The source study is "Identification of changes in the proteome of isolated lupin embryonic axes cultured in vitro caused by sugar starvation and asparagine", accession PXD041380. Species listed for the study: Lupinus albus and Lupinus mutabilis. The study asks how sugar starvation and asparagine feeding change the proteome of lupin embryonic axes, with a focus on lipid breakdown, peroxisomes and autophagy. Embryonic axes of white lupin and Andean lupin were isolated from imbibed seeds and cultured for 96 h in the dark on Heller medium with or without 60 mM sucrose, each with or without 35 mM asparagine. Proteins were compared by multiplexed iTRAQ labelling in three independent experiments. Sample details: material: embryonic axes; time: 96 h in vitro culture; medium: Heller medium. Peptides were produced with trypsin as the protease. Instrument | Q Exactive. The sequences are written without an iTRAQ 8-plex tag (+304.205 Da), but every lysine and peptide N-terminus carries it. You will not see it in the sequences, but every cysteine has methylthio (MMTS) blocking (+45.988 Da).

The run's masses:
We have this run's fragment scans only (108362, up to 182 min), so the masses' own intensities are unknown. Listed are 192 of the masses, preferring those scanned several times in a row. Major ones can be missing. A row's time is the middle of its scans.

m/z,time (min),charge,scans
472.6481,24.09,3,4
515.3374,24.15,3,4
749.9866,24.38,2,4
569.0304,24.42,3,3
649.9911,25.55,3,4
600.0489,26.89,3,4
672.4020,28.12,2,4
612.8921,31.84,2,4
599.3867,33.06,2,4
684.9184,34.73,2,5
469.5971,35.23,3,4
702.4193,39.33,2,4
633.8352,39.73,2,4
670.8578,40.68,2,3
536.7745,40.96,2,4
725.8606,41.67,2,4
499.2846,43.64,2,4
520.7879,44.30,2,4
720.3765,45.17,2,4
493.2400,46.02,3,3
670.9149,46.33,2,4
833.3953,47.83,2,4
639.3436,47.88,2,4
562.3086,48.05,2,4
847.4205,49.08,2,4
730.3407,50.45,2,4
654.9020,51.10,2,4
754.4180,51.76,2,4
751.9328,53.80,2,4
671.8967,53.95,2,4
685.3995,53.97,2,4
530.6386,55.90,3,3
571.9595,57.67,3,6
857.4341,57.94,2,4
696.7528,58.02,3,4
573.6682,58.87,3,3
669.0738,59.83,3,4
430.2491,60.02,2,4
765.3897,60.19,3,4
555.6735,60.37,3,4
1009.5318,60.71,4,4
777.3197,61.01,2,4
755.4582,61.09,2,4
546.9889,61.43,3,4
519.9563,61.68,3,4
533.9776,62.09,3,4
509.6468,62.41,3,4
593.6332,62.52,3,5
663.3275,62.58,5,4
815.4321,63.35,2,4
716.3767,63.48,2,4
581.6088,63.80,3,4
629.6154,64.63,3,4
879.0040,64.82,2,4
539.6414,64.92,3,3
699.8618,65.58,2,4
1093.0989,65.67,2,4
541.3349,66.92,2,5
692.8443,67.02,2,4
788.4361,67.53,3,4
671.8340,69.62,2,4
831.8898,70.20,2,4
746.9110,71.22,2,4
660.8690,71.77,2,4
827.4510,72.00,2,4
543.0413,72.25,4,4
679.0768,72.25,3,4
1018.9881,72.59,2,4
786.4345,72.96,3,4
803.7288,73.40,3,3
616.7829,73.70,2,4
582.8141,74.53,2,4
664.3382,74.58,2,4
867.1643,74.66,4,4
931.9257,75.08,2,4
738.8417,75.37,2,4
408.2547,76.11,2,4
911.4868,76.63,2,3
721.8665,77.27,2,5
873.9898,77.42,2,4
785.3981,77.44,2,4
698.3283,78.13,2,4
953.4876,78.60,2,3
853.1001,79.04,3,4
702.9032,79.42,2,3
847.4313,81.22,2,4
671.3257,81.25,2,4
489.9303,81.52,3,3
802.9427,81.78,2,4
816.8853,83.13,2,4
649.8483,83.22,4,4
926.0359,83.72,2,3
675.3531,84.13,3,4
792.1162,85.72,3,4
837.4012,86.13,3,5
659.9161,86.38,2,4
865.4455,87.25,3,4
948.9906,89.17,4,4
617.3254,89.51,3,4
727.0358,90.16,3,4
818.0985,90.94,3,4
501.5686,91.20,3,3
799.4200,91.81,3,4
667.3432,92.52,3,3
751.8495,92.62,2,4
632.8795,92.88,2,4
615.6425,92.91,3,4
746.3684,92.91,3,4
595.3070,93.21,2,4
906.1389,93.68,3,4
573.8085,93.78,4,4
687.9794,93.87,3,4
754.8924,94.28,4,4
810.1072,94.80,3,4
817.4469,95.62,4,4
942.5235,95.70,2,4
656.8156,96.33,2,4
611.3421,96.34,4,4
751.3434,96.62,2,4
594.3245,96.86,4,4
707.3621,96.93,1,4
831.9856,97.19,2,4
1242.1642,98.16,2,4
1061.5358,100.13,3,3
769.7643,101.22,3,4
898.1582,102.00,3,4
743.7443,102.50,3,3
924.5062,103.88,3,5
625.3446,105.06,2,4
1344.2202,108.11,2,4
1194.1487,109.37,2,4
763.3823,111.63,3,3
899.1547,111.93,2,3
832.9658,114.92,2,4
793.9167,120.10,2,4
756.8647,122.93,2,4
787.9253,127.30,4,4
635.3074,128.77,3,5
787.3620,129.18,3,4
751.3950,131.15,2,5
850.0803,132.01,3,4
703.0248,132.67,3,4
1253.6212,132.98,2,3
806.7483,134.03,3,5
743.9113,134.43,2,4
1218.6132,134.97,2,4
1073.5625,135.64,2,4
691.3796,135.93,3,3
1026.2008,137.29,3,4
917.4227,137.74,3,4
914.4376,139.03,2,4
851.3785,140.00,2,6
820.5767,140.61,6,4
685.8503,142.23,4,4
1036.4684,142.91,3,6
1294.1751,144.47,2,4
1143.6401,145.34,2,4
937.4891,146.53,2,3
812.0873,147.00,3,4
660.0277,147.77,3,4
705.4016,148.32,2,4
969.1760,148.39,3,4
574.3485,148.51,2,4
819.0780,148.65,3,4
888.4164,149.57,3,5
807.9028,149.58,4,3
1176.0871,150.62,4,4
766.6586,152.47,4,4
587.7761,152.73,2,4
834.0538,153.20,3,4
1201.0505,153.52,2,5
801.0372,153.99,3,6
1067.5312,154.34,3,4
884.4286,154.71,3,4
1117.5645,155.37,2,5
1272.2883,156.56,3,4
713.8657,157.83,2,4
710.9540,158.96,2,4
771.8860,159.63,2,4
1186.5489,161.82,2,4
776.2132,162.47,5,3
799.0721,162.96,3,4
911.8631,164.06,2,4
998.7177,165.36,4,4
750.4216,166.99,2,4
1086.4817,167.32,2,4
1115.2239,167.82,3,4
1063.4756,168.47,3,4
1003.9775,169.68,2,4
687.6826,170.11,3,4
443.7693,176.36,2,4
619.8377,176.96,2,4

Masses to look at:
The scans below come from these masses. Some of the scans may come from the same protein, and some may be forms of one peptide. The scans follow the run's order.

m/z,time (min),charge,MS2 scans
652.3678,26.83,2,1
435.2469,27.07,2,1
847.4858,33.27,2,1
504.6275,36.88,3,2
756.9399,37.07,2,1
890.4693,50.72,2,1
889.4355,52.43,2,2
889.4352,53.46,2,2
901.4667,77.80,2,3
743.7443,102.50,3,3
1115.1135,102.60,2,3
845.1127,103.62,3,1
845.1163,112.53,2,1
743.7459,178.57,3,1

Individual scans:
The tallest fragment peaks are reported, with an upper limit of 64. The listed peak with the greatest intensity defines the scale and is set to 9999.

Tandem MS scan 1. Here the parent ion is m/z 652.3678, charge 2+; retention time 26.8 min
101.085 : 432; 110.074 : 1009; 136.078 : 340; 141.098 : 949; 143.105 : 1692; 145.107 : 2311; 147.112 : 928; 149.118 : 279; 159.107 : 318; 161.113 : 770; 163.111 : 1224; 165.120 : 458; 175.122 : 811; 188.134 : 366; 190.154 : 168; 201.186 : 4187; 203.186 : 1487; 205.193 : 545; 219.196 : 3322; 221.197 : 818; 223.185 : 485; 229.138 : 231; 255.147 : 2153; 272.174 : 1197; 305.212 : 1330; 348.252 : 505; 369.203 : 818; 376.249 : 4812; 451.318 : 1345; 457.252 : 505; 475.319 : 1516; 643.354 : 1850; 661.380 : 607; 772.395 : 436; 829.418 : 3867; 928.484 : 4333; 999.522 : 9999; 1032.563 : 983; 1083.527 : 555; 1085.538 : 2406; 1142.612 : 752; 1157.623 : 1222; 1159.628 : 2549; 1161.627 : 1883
Candidate: AVGESVANPR
ID confidence: 0.99
Next best: nothing close
From: UDP-glucose 4-epimerase (Lalb_Chr05g0224991, A0A6A4QL55, Lupinus albus)
Fragment assignments:
376.25,b1
928.48,y9
829.42,y8
255.15,y2-NH3
643.35,y6
475.32,b2
305.21,whole tag
272.17,y2
1032.56,b8
175.12,y1
661.38,b4
348.25,a1
457.25,y4
772.40,y7

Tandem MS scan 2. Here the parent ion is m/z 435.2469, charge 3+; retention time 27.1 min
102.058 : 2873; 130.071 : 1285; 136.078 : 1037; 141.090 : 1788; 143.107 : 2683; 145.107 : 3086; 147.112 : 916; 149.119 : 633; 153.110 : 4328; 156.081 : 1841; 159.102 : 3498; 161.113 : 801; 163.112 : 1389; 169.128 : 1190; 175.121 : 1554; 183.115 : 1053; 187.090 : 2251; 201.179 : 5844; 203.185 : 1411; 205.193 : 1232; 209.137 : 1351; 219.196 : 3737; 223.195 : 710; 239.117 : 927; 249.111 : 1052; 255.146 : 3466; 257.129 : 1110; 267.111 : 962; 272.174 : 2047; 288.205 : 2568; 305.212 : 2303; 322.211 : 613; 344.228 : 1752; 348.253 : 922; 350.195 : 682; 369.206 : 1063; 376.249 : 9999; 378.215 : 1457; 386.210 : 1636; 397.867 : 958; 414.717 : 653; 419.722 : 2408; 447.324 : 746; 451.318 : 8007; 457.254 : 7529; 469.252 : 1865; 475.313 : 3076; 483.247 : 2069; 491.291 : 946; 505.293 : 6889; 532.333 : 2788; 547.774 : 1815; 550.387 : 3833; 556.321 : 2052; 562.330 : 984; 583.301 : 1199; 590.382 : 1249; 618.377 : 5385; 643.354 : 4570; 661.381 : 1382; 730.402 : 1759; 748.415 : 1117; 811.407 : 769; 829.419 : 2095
Same neutral mass as scan 1, at another charge and at about the same time. The peaks in common include that scan's b1, b2, b4, y1, y2, y4, y6 and y8.
Candidate: AVGESVANPR
ID confidence: 0.99
Next best: nothing close
From: UDP-glucose 4-epimerase (Lalb_Chr05g0224991, A0A6A4QL55, Lupinus albus)
Fragment assignments:
376.25,b1
457.25,y4
643.35,y6
255.15,y2-NH3
475.31,b2
532.33,b3
305.21,whole tag
829.42,y8
556.32,y5
272.17,y2
730.40,b5-H2O
386.21,y3
175.12,y1
661.38,b4
748.42,b5
348.25,a1
811.41,y8-H2O
447.32,a2

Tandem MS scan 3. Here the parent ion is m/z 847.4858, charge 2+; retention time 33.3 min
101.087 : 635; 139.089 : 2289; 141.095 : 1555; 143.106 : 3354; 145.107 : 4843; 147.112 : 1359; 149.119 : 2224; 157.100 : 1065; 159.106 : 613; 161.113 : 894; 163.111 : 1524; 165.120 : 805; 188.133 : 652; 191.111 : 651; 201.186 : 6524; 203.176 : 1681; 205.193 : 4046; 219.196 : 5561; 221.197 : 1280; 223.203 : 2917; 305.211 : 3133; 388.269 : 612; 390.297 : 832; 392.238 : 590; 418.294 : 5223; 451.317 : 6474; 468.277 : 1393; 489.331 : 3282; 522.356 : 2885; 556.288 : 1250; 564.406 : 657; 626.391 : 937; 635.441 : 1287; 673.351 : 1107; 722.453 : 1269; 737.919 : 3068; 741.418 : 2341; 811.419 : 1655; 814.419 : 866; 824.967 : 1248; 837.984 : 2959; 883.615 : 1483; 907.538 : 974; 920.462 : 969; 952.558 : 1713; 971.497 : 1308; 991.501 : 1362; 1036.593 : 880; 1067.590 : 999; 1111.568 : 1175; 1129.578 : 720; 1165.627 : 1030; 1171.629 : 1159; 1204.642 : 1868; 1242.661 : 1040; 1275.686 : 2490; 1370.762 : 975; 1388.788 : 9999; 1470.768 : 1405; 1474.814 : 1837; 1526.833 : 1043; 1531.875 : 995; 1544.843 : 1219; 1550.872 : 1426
Candidate: LAHDTEGTIK via the M+1 peak
ID confidence: 0.99
Next best: nothing close
From: Putative transaldolase (Lalb_Chr04g0257301, A0A6A5M577, Lupinus albus)
Fragment assignments:
451.32,y1
418.29,b1
489.33,b2
305.21,whole tag
837.98,prec-H2O(2+)
1275.69,y9
741.42,b4
1204.64,y8
952.56,y6
468.28,y6-NH3(2+)
971.50,b6
556.29,b8-H2O(2+)
1111.57,b8-H2O
1242.66,b9
1067.59,y7
626.39,b3
390.30,a1
1129.58,b8
564.41,y2

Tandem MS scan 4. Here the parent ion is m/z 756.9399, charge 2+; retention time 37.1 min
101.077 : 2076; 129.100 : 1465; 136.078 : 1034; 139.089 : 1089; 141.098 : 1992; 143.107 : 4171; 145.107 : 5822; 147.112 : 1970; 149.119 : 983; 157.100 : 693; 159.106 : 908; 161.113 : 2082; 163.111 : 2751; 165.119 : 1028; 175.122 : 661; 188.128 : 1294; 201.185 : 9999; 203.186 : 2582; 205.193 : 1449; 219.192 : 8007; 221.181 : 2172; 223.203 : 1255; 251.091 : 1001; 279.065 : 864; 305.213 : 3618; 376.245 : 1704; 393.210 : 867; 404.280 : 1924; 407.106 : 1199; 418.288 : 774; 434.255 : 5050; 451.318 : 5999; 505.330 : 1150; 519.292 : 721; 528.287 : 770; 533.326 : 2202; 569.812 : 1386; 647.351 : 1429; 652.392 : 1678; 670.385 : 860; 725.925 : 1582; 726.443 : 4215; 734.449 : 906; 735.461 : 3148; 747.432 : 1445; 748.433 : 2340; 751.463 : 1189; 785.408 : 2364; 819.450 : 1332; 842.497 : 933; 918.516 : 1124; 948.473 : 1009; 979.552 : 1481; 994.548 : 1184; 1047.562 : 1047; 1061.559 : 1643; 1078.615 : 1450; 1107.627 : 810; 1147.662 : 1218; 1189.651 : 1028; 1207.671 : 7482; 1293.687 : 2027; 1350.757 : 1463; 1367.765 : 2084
Candidate: EVHDYLK via the M+1 peak
ID confidence: 0.98
Next best: nothing close
From: Vacuolar protein sorting-associated protein 29 (Lalb_Chr25g0280071, A0A6A4NAV0, Lupinus albus)
Fragment assignments:
451.32,y1
434.26,b1
305.21,whole tag
785.41,b4
533.33,b2
1061.56,b6
979.55,y5
1078.62,y6
747.43,prec-H2O(2+)
505.33,a2
136.08,immonium Y
948.47,b5
842.50,y4
393.21,b4(2+)
670.39,b3

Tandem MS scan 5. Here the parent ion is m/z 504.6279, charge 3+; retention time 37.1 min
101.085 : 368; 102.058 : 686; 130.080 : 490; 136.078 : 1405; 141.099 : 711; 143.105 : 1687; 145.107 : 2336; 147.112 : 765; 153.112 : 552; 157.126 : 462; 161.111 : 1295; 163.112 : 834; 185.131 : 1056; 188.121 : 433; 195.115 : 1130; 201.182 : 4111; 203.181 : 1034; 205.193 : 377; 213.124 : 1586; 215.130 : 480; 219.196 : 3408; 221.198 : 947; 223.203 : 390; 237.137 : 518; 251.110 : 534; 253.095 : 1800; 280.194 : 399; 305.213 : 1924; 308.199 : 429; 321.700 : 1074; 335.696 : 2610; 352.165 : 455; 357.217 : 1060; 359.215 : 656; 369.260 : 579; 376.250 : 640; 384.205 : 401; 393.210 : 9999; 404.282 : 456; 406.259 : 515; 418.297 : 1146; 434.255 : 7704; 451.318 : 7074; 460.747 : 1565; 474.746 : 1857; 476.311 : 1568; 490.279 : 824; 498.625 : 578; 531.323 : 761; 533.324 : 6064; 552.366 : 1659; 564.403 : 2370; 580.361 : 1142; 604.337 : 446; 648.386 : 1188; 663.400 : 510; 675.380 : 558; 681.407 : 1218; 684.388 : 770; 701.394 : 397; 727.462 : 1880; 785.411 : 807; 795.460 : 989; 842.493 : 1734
Candidate: EVHDYLK
ID confidence: 0.99
Next best: nothing close
From: Vacuolar protein sorting-associated protein 29 (Lalb_Chr25g0280071, A0A6A4NAV0, Lupinus albus)
Fragment assignments:
393.21,b4(2+)
434.26,b1
451.32,y1
533.32,b2
335.70,b3(2+)
564.40,y2
305.21,whole tag
727.46,y3
474.75,b5(2+)
253.10,internal-HD
842.49,y4
136.08,immonium Y
490.28,y5(2+)
785.41,b4
498.63,prec-H2O(3+)
237.14,internal-VH
406.26,a1
384.21,b4-H2O(2+)

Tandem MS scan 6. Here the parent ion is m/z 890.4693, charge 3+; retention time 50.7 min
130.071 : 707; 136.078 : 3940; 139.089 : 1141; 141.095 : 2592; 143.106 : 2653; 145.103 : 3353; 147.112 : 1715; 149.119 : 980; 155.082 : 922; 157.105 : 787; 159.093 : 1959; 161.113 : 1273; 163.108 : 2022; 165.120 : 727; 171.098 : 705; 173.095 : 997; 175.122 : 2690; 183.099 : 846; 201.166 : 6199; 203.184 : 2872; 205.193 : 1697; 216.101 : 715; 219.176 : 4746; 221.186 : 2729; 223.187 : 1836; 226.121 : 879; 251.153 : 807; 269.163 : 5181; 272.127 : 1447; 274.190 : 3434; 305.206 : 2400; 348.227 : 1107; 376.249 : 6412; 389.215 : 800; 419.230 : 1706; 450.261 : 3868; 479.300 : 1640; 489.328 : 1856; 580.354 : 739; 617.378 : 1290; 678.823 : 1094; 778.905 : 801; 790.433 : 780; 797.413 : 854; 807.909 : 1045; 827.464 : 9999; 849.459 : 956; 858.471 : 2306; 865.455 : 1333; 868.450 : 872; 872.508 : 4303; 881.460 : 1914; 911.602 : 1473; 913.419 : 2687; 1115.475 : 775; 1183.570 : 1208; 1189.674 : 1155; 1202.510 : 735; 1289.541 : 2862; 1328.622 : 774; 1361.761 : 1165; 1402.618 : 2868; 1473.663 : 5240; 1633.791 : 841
Candidate: AIFQKAISSSDAYNDQFR
ID confidence: 0.99
Next best: nothing close
From: Putative transaldolase (Lalb_Chr04g0257301, A0A6A5M577, Lupinus albus)
Fragment assignments:
376.25,b1
1473.66,y13
136.08,immonium Y
1402.62,y12
1289.54,y11
175.12,y1
913.42,y7
489.33,b2
1115.48,y9
1202.51,y10

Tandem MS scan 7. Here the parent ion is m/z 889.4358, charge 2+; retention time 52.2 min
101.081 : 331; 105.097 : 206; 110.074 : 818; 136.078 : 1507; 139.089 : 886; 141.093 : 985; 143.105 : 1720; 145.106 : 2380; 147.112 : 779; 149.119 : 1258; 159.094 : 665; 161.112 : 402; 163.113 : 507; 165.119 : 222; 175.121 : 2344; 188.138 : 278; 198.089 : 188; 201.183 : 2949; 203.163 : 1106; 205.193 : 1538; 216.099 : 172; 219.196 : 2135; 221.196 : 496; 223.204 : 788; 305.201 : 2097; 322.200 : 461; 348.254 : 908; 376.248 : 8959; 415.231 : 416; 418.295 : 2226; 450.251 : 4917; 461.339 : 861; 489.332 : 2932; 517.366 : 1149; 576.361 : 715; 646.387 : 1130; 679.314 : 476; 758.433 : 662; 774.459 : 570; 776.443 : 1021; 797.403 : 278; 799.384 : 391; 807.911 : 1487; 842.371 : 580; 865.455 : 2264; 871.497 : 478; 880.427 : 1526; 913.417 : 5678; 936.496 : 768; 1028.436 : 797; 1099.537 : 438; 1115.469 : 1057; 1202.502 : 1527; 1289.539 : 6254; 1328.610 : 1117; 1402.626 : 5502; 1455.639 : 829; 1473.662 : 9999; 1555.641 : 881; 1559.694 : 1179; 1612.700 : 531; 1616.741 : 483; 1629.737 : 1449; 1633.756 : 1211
Relative to scan 6, this peptide measures about 891.53 Da lighter. Recurring here: scan 6's b1, b2, y1, y7, y9, y10, y11 and y12.
Candidate: AISSSDAYNDQFR
ID confidence: 0.99
Next best: nothing close
From: Putative transaldolase (Lalb_Chr04g0257301, A0A6A5M577, Lupinus albus)
Fragment assignments:
376.25,b1
1289.54,y11
913.42,y7
1402.63,y12
450.25,y3
489.33,b2
175.12,y1
865.46,b6
1202.50,y10
880.43,prec-H2O(2+)
136.08,immonium Y
1328.61,b10
1115.47,y9
348.25,a1
461.34,a2
1028.44,y8
936.50,b7
576.36,b3
842.37,y6
679.31,y5
1099.54,b8

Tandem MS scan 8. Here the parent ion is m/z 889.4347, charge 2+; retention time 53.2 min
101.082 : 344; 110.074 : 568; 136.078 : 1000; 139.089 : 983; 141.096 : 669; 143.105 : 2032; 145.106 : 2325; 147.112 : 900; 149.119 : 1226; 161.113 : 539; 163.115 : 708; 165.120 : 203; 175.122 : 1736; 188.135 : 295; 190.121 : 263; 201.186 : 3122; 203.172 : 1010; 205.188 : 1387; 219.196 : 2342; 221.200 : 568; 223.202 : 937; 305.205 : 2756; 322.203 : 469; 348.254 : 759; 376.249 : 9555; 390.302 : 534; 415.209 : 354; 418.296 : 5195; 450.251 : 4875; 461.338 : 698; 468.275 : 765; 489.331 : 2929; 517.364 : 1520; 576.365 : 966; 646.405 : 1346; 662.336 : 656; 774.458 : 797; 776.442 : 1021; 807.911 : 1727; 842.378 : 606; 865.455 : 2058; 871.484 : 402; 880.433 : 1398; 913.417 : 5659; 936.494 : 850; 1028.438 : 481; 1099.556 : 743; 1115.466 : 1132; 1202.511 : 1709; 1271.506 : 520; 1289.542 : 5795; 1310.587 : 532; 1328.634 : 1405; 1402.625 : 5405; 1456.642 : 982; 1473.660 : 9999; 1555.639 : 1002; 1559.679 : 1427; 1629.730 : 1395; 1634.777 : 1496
Same precursor as scan 7. Shared peaks include scan 7's y3, y6, y7, y8, y9, y10, y11 and y12.
Candidate: AISSSDAYNDQFR
ID confidence: 0.99
Next best: nothing close
From: Putative transaldolase (Lalb_Chr04g0257301, A0A6A5M577, Lupinus albus)
Fragment assignments:
376.25,b1
1289.54,y11
913.42,y7
1402.63,y12
450.25,y3
489.33,b2
865.46,b6
175.12,y1
1202.51,y10
1328.63,b10
880.43,prec-H2O(2+)
1115.47,y9
136.08,immonium Y
576.37,b3
936.49,b7
348.25,a1
1099.56,b8
461.34,a2
842.38,y6
1271.51,y11-H2O
1028.44,y8

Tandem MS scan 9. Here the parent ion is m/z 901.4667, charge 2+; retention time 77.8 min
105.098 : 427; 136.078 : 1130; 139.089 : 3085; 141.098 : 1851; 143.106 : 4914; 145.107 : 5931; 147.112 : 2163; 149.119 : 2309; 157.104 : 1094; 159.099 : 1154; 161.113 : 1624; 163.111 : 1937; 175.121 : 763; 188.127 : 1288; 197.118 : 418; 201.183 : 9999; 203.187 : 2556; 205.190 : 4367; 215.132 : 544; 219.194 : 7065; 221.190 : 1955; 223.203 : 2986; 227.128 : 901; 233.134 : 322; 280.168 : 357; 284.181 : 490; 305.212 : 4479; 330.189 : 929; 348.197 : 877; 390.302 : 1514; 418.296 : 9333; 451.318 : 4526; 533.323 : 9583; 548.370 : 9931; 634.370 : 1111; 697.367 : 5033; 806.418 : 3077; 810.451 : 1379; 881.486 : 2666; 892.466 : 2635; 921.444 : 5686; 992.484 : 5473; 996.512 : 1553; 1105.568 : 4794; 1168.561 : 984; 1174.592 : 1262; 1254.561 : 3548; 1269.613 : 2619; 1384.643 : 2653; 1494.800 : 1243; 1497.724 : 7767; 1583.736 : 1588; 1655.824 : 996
Candidate: LDTGDSNSQEK
ID confidence: 0.60
Next best: other [0.40]
From: Putative transcription factor MYB-HB-like family (Lalb_Chr23g0269491, A0A6A4NEA6, Lupinus albus), if the peptide is right
Fragment assignments:
533.32,b2
418.30,b1
451.32,y1
305.21,whole tag
806.42,b5
1384.64,y10
892.47,prec-H2O(2+)
1269.61,y9
390.30,a1
634.37,b3
1168.56,y8

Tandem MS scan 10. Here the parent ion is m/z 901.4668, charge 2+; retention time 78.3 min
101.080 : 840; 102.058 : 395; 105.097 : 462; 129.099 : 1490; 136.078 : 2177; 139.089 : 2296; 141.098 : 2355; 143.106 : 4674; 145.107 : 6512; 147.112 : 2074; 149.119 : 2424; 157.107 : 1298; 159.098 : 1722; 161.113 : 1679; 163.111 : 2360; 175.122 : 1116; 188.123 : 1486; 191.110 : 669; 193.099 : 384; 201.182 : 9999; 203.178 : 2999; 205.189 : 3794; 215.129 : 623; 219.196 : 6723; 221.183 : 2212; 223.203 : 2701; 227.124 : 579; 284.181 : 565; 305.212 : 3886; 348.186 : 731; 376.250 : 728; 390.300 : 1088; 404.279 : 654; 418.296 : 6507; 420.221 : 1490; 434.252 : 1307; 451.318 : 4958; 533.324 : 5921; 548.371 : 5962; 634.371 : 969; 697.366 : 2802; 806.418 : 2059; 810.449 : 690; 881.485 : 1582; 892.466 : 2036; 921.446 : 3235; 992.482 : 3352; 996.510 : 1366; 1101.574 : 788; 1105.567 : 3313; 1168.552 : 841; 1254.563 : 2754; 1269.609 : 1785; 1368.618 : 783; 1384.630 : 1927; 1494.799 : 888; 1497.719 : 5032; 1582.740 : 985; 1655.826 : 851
Candidate: LDTGDSNSQEK
ID confidence: 0.55
Next best: other [0.45]
From: Putative transcription factor MYB-HB-like family (Lalb_Chr23g0269491, A0A6A4NEA6, Lupinus albus), if the peptide is right
Fragment assignments:
418.30,b1
533.32,b2
451.32,y1
305.21,whole tag
806.42,b5
892.47,prec-H2O(2+)
1384.63,y10
1269.61,y9
996.51,y6
390.30,a1
634.37,b3

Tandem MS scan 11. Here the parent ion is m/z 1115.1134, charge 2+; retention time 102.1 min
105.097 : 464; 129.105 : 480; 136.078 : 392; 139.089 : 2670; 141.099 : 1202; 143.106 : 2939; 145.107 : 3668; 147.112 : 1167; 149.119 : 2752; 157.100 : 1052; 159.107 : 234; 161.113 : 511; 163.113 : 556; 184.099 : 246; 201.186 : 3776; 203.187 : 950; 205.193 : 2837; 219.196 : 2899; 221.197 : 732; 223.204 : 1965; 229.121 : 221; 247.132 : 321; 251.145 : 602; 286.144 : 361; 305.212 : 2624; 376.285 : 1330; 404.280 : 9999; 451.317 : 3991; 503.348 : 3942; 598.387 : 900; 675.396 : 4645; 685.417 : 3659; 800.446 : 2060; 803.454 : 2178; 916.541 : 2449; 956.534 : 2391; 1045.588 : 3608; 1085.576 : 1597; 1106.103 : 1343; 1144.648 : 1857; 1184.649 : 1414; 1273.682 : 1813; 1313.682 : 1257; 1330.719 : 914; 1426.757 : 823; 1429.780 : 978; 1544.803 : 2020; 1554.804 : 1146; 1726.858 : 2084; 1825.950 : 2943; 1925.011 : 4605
Candidate: VVGDQLEVEGVDSFK
ID confidence: 0.99
Next best: nothing close
From: Putative transaldolase (Lalb_Chr04g0257301, A0A6A5M577, Lupinus albus)
Fragment assignments:
404.28,b1
675.40,b4
451.32,y1
503.35,b2
685.42,y3
1045.59,b7
1825.95,y14
305.21,whole tag
916.54,b6
956.53,y6
803.45,b5
1726.86,y13
800.45,y4
1544.80,b12
1144.65,b8
1273.68,b9
1085.58,y7
1184.65,y8
1106.10,prec-H2O(2+)
376.29,a1
1313.68,y9
1554.80,y11
1429.78,b11
1330.72,b10
598.39,y2
1426.76,y10

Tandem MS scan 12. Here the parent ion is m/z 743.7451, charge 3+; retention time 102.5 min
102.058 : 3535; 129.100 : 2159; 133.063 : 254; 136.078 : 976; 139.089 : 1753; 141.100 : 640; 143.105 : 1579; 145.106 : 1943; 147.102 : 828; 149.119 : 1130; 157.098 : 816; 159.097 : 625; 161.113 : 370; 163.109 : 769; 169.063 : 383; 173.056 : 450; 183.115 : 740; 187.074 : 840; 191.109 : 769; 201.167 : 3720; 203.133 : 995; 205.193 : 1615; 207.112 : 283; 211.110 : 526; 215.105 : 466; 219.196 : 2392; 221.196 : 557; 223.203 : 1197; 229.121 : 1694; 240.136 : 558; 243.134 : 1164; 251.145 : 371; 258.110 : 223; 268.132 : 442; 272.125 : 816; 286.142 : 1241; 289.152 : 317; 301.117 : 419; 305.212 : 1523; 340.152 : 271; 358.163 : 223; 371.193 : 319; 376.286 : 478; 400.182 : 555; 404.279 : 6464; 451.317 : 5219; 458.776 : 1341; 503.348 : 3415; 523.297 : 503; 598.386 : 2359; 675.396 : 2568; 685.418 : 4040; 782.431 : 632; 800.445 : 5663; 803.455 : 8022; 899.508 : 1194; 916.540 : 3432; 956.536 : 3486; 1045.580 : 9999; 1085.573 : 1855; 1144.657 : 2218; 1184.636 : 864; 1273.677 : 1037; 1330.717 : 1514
The same neutral mass as scan 11, in a different charge state and at about the same time. Shared peaks include that scan's b10, y1, y2, y3, y4, y6, y7 and y8.
Candidate: VVGDQLEVEGVDSFK
ID confidence: 0.99
Next best: nothing close
From: Putative transaldolase (Lalb_Chr04g0257301, A0A6A5M577, Lupinus albus)
Fragment assignments:
1045.58,b7
803.46,b5
404.28,b1
800.45,y4
451.32,y1
685.42,y3
956.54,y6
916.54,b6
503.35,b2
675.40,b4
598.39,y2
1144.66,b8
129.10,internal-VG-CO
1085.57,y7
305.21,whole tag
1330.72,b10
899.51,y5
243.13,internal-LE
1273.68,b9
1184.64,y8
157.10,internal-VG
272.13,internal-VGD
782.43,y4-H2O
400.18,internal-VGDQ
376.29,a1
173.06,internal-GD
371.19,internal-QLE
340.15,internal-EVE-H2O
358.16,internal-EVE

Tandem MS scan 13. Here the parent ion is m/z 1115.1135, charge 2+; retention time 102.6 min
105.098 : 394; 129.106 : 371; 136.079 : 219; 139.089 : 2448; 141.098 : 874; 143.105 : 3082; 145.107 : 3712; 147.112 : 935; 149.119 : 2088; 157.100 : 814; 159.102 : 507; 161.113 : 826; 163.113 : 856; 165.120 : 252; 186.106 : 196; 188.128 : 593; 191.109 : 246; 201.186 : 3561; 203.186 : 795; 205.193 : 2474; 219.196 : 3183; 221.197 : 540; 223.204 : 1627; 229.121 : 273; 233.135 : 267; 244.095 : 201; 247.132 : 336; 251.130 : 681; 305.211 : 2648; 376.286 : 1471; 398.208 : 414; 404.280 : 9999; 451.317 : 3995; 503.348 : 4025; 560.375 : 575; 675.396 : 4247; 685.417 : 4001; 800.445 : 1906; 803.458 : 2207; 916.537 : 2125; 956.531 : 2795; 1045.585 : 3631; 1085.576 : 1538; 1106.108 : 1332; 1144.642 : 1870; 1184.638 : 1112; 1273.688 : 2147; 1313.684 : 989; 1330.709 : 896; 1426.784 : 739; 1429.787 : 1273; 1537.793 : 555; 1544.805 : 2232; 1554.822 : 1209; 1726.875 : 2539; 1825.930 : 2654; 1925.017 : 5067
Same precursor as scan 11. Shared peaks include that scan's y6, y7, y8, y9, y10, y11, y13 and y14.
Candidate: VVGDQLEVEGVDSFK
ID confidence: 0.99
Next best: nothing close
From: Putative transaldolase (Lalb_Chr04g0257301, A0A6A5M577, Lupinus albus)
Fragment assignments:
404.28,b1
675.40,b4
503.35,b2
685.42,y3
451.32,y1
1045.59,b7
956.53,y6
1825.93,y14
305.21,whole tag
1726.88,y13
1544.81,b12
803.46,b5
1273.69,b9
916.54,b6
800.45,y4
1144.64,b8
1085.58,y7
376.29,a1
1106.11,prec-H2O(2+)
1429.79,b11
1554.82,y11
1184.64,y8
1313.68,y9
1330.71,b10
1426.78,y10
560.38,b3
1537.79,y11-NH3

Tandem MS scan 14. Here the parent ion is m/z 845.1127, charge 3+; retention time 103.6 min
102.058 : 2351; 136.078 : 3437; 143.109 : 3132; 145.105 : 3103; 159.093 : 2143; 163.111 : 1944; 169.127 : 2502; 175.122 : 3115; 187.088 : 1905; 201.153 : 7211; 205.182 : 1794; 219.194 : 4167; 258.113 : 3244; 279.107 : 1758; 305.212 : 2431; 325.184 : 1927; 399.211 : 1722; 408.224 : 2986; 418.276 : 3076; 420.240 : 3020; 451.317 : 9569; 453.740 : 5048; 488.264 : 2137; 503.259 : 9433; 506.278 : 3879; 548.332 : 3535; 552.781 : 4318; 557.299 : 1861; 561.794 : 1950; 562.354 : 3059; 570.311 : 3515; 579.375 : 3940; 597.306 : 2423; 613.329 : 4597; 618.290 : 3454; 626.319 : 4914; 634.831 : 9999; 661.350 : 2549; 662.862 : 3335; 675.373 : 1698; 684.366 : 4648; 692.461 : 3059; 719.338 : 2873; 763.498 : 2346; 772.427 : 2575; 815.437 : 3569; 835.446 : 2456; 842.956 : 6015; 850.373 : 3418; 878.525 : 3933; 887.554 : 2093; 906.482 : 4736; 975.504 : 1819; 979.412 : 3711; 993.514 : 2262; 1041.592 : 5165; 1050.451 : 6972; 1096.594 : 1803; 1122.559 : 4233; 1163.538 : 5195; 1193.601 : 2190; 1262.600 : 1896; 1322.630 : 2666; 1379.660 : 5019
Candidate: TIDSNASEAEGIYNALEK
ID confidence: 0.90
Next best: TIDSNASEAEGIYNALQK via the M+1 peak [0.10]
From: Putative transaldolase (Lalb_Chr04g0257301, A0A6A5M577, Lupinus albus) (or a close relative)
Fragment assignments under the best match:
451.32,y1
1041.59,y6
1379.66,b11
906.48,b6
1122.56,b8
878.53,y5
136.08,immonium Y
562.35,y2-H2O
1322.63,b10
835.45,b5
305.21,whole tag
993.51,b7
1193.60,b9
975.50,b7-H2O

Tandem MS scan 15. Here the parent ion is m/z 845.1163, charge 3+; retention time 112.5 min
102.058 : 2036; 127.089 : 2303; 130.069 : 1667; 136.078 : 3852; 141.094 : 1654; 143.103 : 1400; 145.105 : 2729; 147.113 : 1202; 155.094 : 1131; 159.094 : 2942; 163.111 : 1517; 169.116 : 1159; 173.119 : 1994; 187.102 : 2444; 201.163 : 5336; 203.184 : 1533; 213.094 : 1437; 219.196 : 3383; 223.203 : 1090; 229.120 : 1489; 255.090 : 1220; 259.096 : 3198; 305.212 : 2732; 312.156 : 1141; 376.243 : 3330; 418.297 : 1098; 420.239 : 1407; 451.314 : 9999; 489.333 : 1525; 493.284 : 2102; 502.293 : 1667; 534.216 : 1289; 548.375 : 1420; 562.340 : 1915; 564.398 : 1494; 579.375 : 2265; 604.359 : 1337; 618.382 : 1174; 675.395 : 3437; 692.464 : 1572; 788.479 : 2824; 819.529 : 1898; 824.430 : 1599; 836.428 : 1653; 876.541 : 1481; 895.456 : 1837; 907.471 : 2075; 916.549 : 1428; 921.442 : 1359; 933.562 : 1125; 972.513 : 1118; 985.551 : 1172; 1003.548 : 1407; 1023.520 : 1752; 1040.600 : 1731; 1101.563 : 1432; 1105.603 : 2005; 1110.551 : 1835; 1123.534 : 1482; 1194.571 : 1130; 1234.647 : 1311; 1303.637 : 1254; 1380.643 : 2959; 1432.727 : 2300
Candidate: TIDSN[Deamidated]ASEAEGIYNALQK
ID confidence: 0.95
Next best: nothing close
From: Putative transaldolase (Lalb_Chr04g0257301, A0A6A5M577, Lupinus albus)
Fragment assignments:
451.31,y1
136.08,immonium Y
1380.64,b11
305.21,whole tag
579.38,y2
907.47,b6
562.34,y2-NH3
1040.60,y6
836.43,b5
692.46,y3
1123.53,b8
1194.57,b9

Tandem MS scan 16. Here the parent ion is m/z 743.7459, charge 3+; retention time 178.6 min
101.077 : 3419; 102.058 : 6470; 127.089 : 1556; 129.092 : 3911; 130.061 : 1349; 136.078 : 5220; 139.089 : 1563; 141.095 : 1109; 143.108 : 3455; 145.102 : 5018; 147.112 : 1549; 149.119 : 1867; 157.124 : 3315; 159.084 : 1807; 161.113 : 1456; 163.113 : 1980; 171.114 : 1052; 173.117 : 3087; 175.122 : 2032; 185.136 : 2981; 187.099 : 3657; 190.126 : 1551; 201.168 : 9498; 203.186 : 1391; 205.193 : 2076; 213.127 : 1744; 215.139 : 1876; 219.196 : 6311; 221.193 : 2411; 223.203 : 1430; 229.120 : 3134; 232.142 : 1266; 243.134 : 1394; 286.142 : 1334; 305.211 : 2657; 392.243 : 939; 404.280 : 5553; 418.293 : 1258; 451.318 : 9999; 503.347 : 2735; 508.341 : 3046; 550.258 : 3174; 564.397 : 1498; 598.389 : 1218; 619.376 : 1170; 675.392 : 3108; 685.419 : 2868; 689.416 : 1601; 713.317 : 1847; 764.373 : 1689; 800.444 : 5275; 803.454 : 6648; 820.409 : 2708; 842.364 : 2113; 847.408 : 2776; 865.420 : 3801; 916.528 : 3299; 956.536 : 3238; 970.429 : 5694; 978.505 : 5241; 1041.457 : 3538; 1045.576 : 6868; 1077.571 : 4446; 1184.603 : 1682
Same precursor as scan 12, but 76 min later. The peaks in common include that scan's b5, b6, b7, y1, y2, y3, y4 and y6.
Candidate: VVGDQLEVEGVDSFK
ID confidence: 0.99
Next best: nothing close
From: Putative transaldolase (Lalb_Chr04g0257301, A0A6A5M577, Lupinus albus)
Fragment assignments:
451.32,y1
1045.58,b7
803.45,b5
404.28,b1
800.44,y4
916.53,b6
956.54,y6
675.39,b4
685.42,y3
503.35,b2
305.21,whole tag
598.39,y2

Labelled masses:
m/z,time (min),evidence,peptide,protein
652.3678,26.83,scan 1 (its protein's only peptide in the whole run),AVGESVANPR,UDP-glucose 4-epimerase (A0A6A4QL55) (rests on one peptide)
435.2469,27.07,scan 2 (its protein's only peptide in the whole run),AVGESVANPR,UDP-glucose 4-epimerase (A0A6A4QL55) (rests on one peptide)
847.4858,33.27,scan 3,LAHDTEGTIK via the M+1 peak,Putative transaldolase (A0A6A5M577)
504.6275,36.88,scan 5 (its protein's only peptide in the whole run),EVHDYLK,Vacuolar protein sorting-associated protein 29 (A0A6A4NAV0) (rests on one peptide)
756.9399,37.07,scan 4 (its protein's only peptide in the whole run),EVHDYLK via the M+1 peak,Vacuolar protein sorting-associated protein 29 (A0A6A4NAV0) (rests on one peptide)
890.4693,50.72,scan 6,AIFQKAISSSDAYNDQFR,Putative transaldolase (A0A6A5M577)
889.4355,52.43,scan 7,AISSSDAYNDQFR,Putative transaldolase (A0A6A5M577)
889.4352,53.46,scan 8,AISSSDAYNDQFR,Putative transaldolase (A0A6A5M577)
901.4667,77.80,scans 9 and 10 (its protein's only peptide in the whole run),LDTGDSNSQEK (uncertain),"Putative transcription factor MYB-HB-like family (A0A6A4NEA6), if the peptide is right (rests on one peptide)"
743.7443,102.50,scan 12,VVGDQLEVEGVDSFK,Putative transaldolase (A0A6A5M577)
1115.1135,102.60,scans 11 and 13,VVGDQLEVEGVDSFK,Putative transaldolase (A0A6A5M577)
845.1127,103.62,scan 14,TIDSNASEAEGIYNALEK,Putative transaldolase (A0A6A5M577) (or a close relative)
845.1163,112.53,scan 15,TIDSN[Deamidated]ASEAEGIYNALQK,Putative transaldolase (A0A6A5M577)
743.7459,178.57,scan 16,VVGDQLEVEGVDSFK,Putative transaldolase (A0A6A5M577)

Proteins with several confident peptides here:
- Scans 3, 6, 7, 8, 11, 12, 13, 14, 15 and 16: 6 peptides of Putative transaldolase (Lalb_Chr04g0257301, A0A6A5M577, Lupinus albus). These scans cover residues 117-134, 184-193, 379-396 and 403-417 of its 439 residues. 1 of the peptides could also come from a close relative.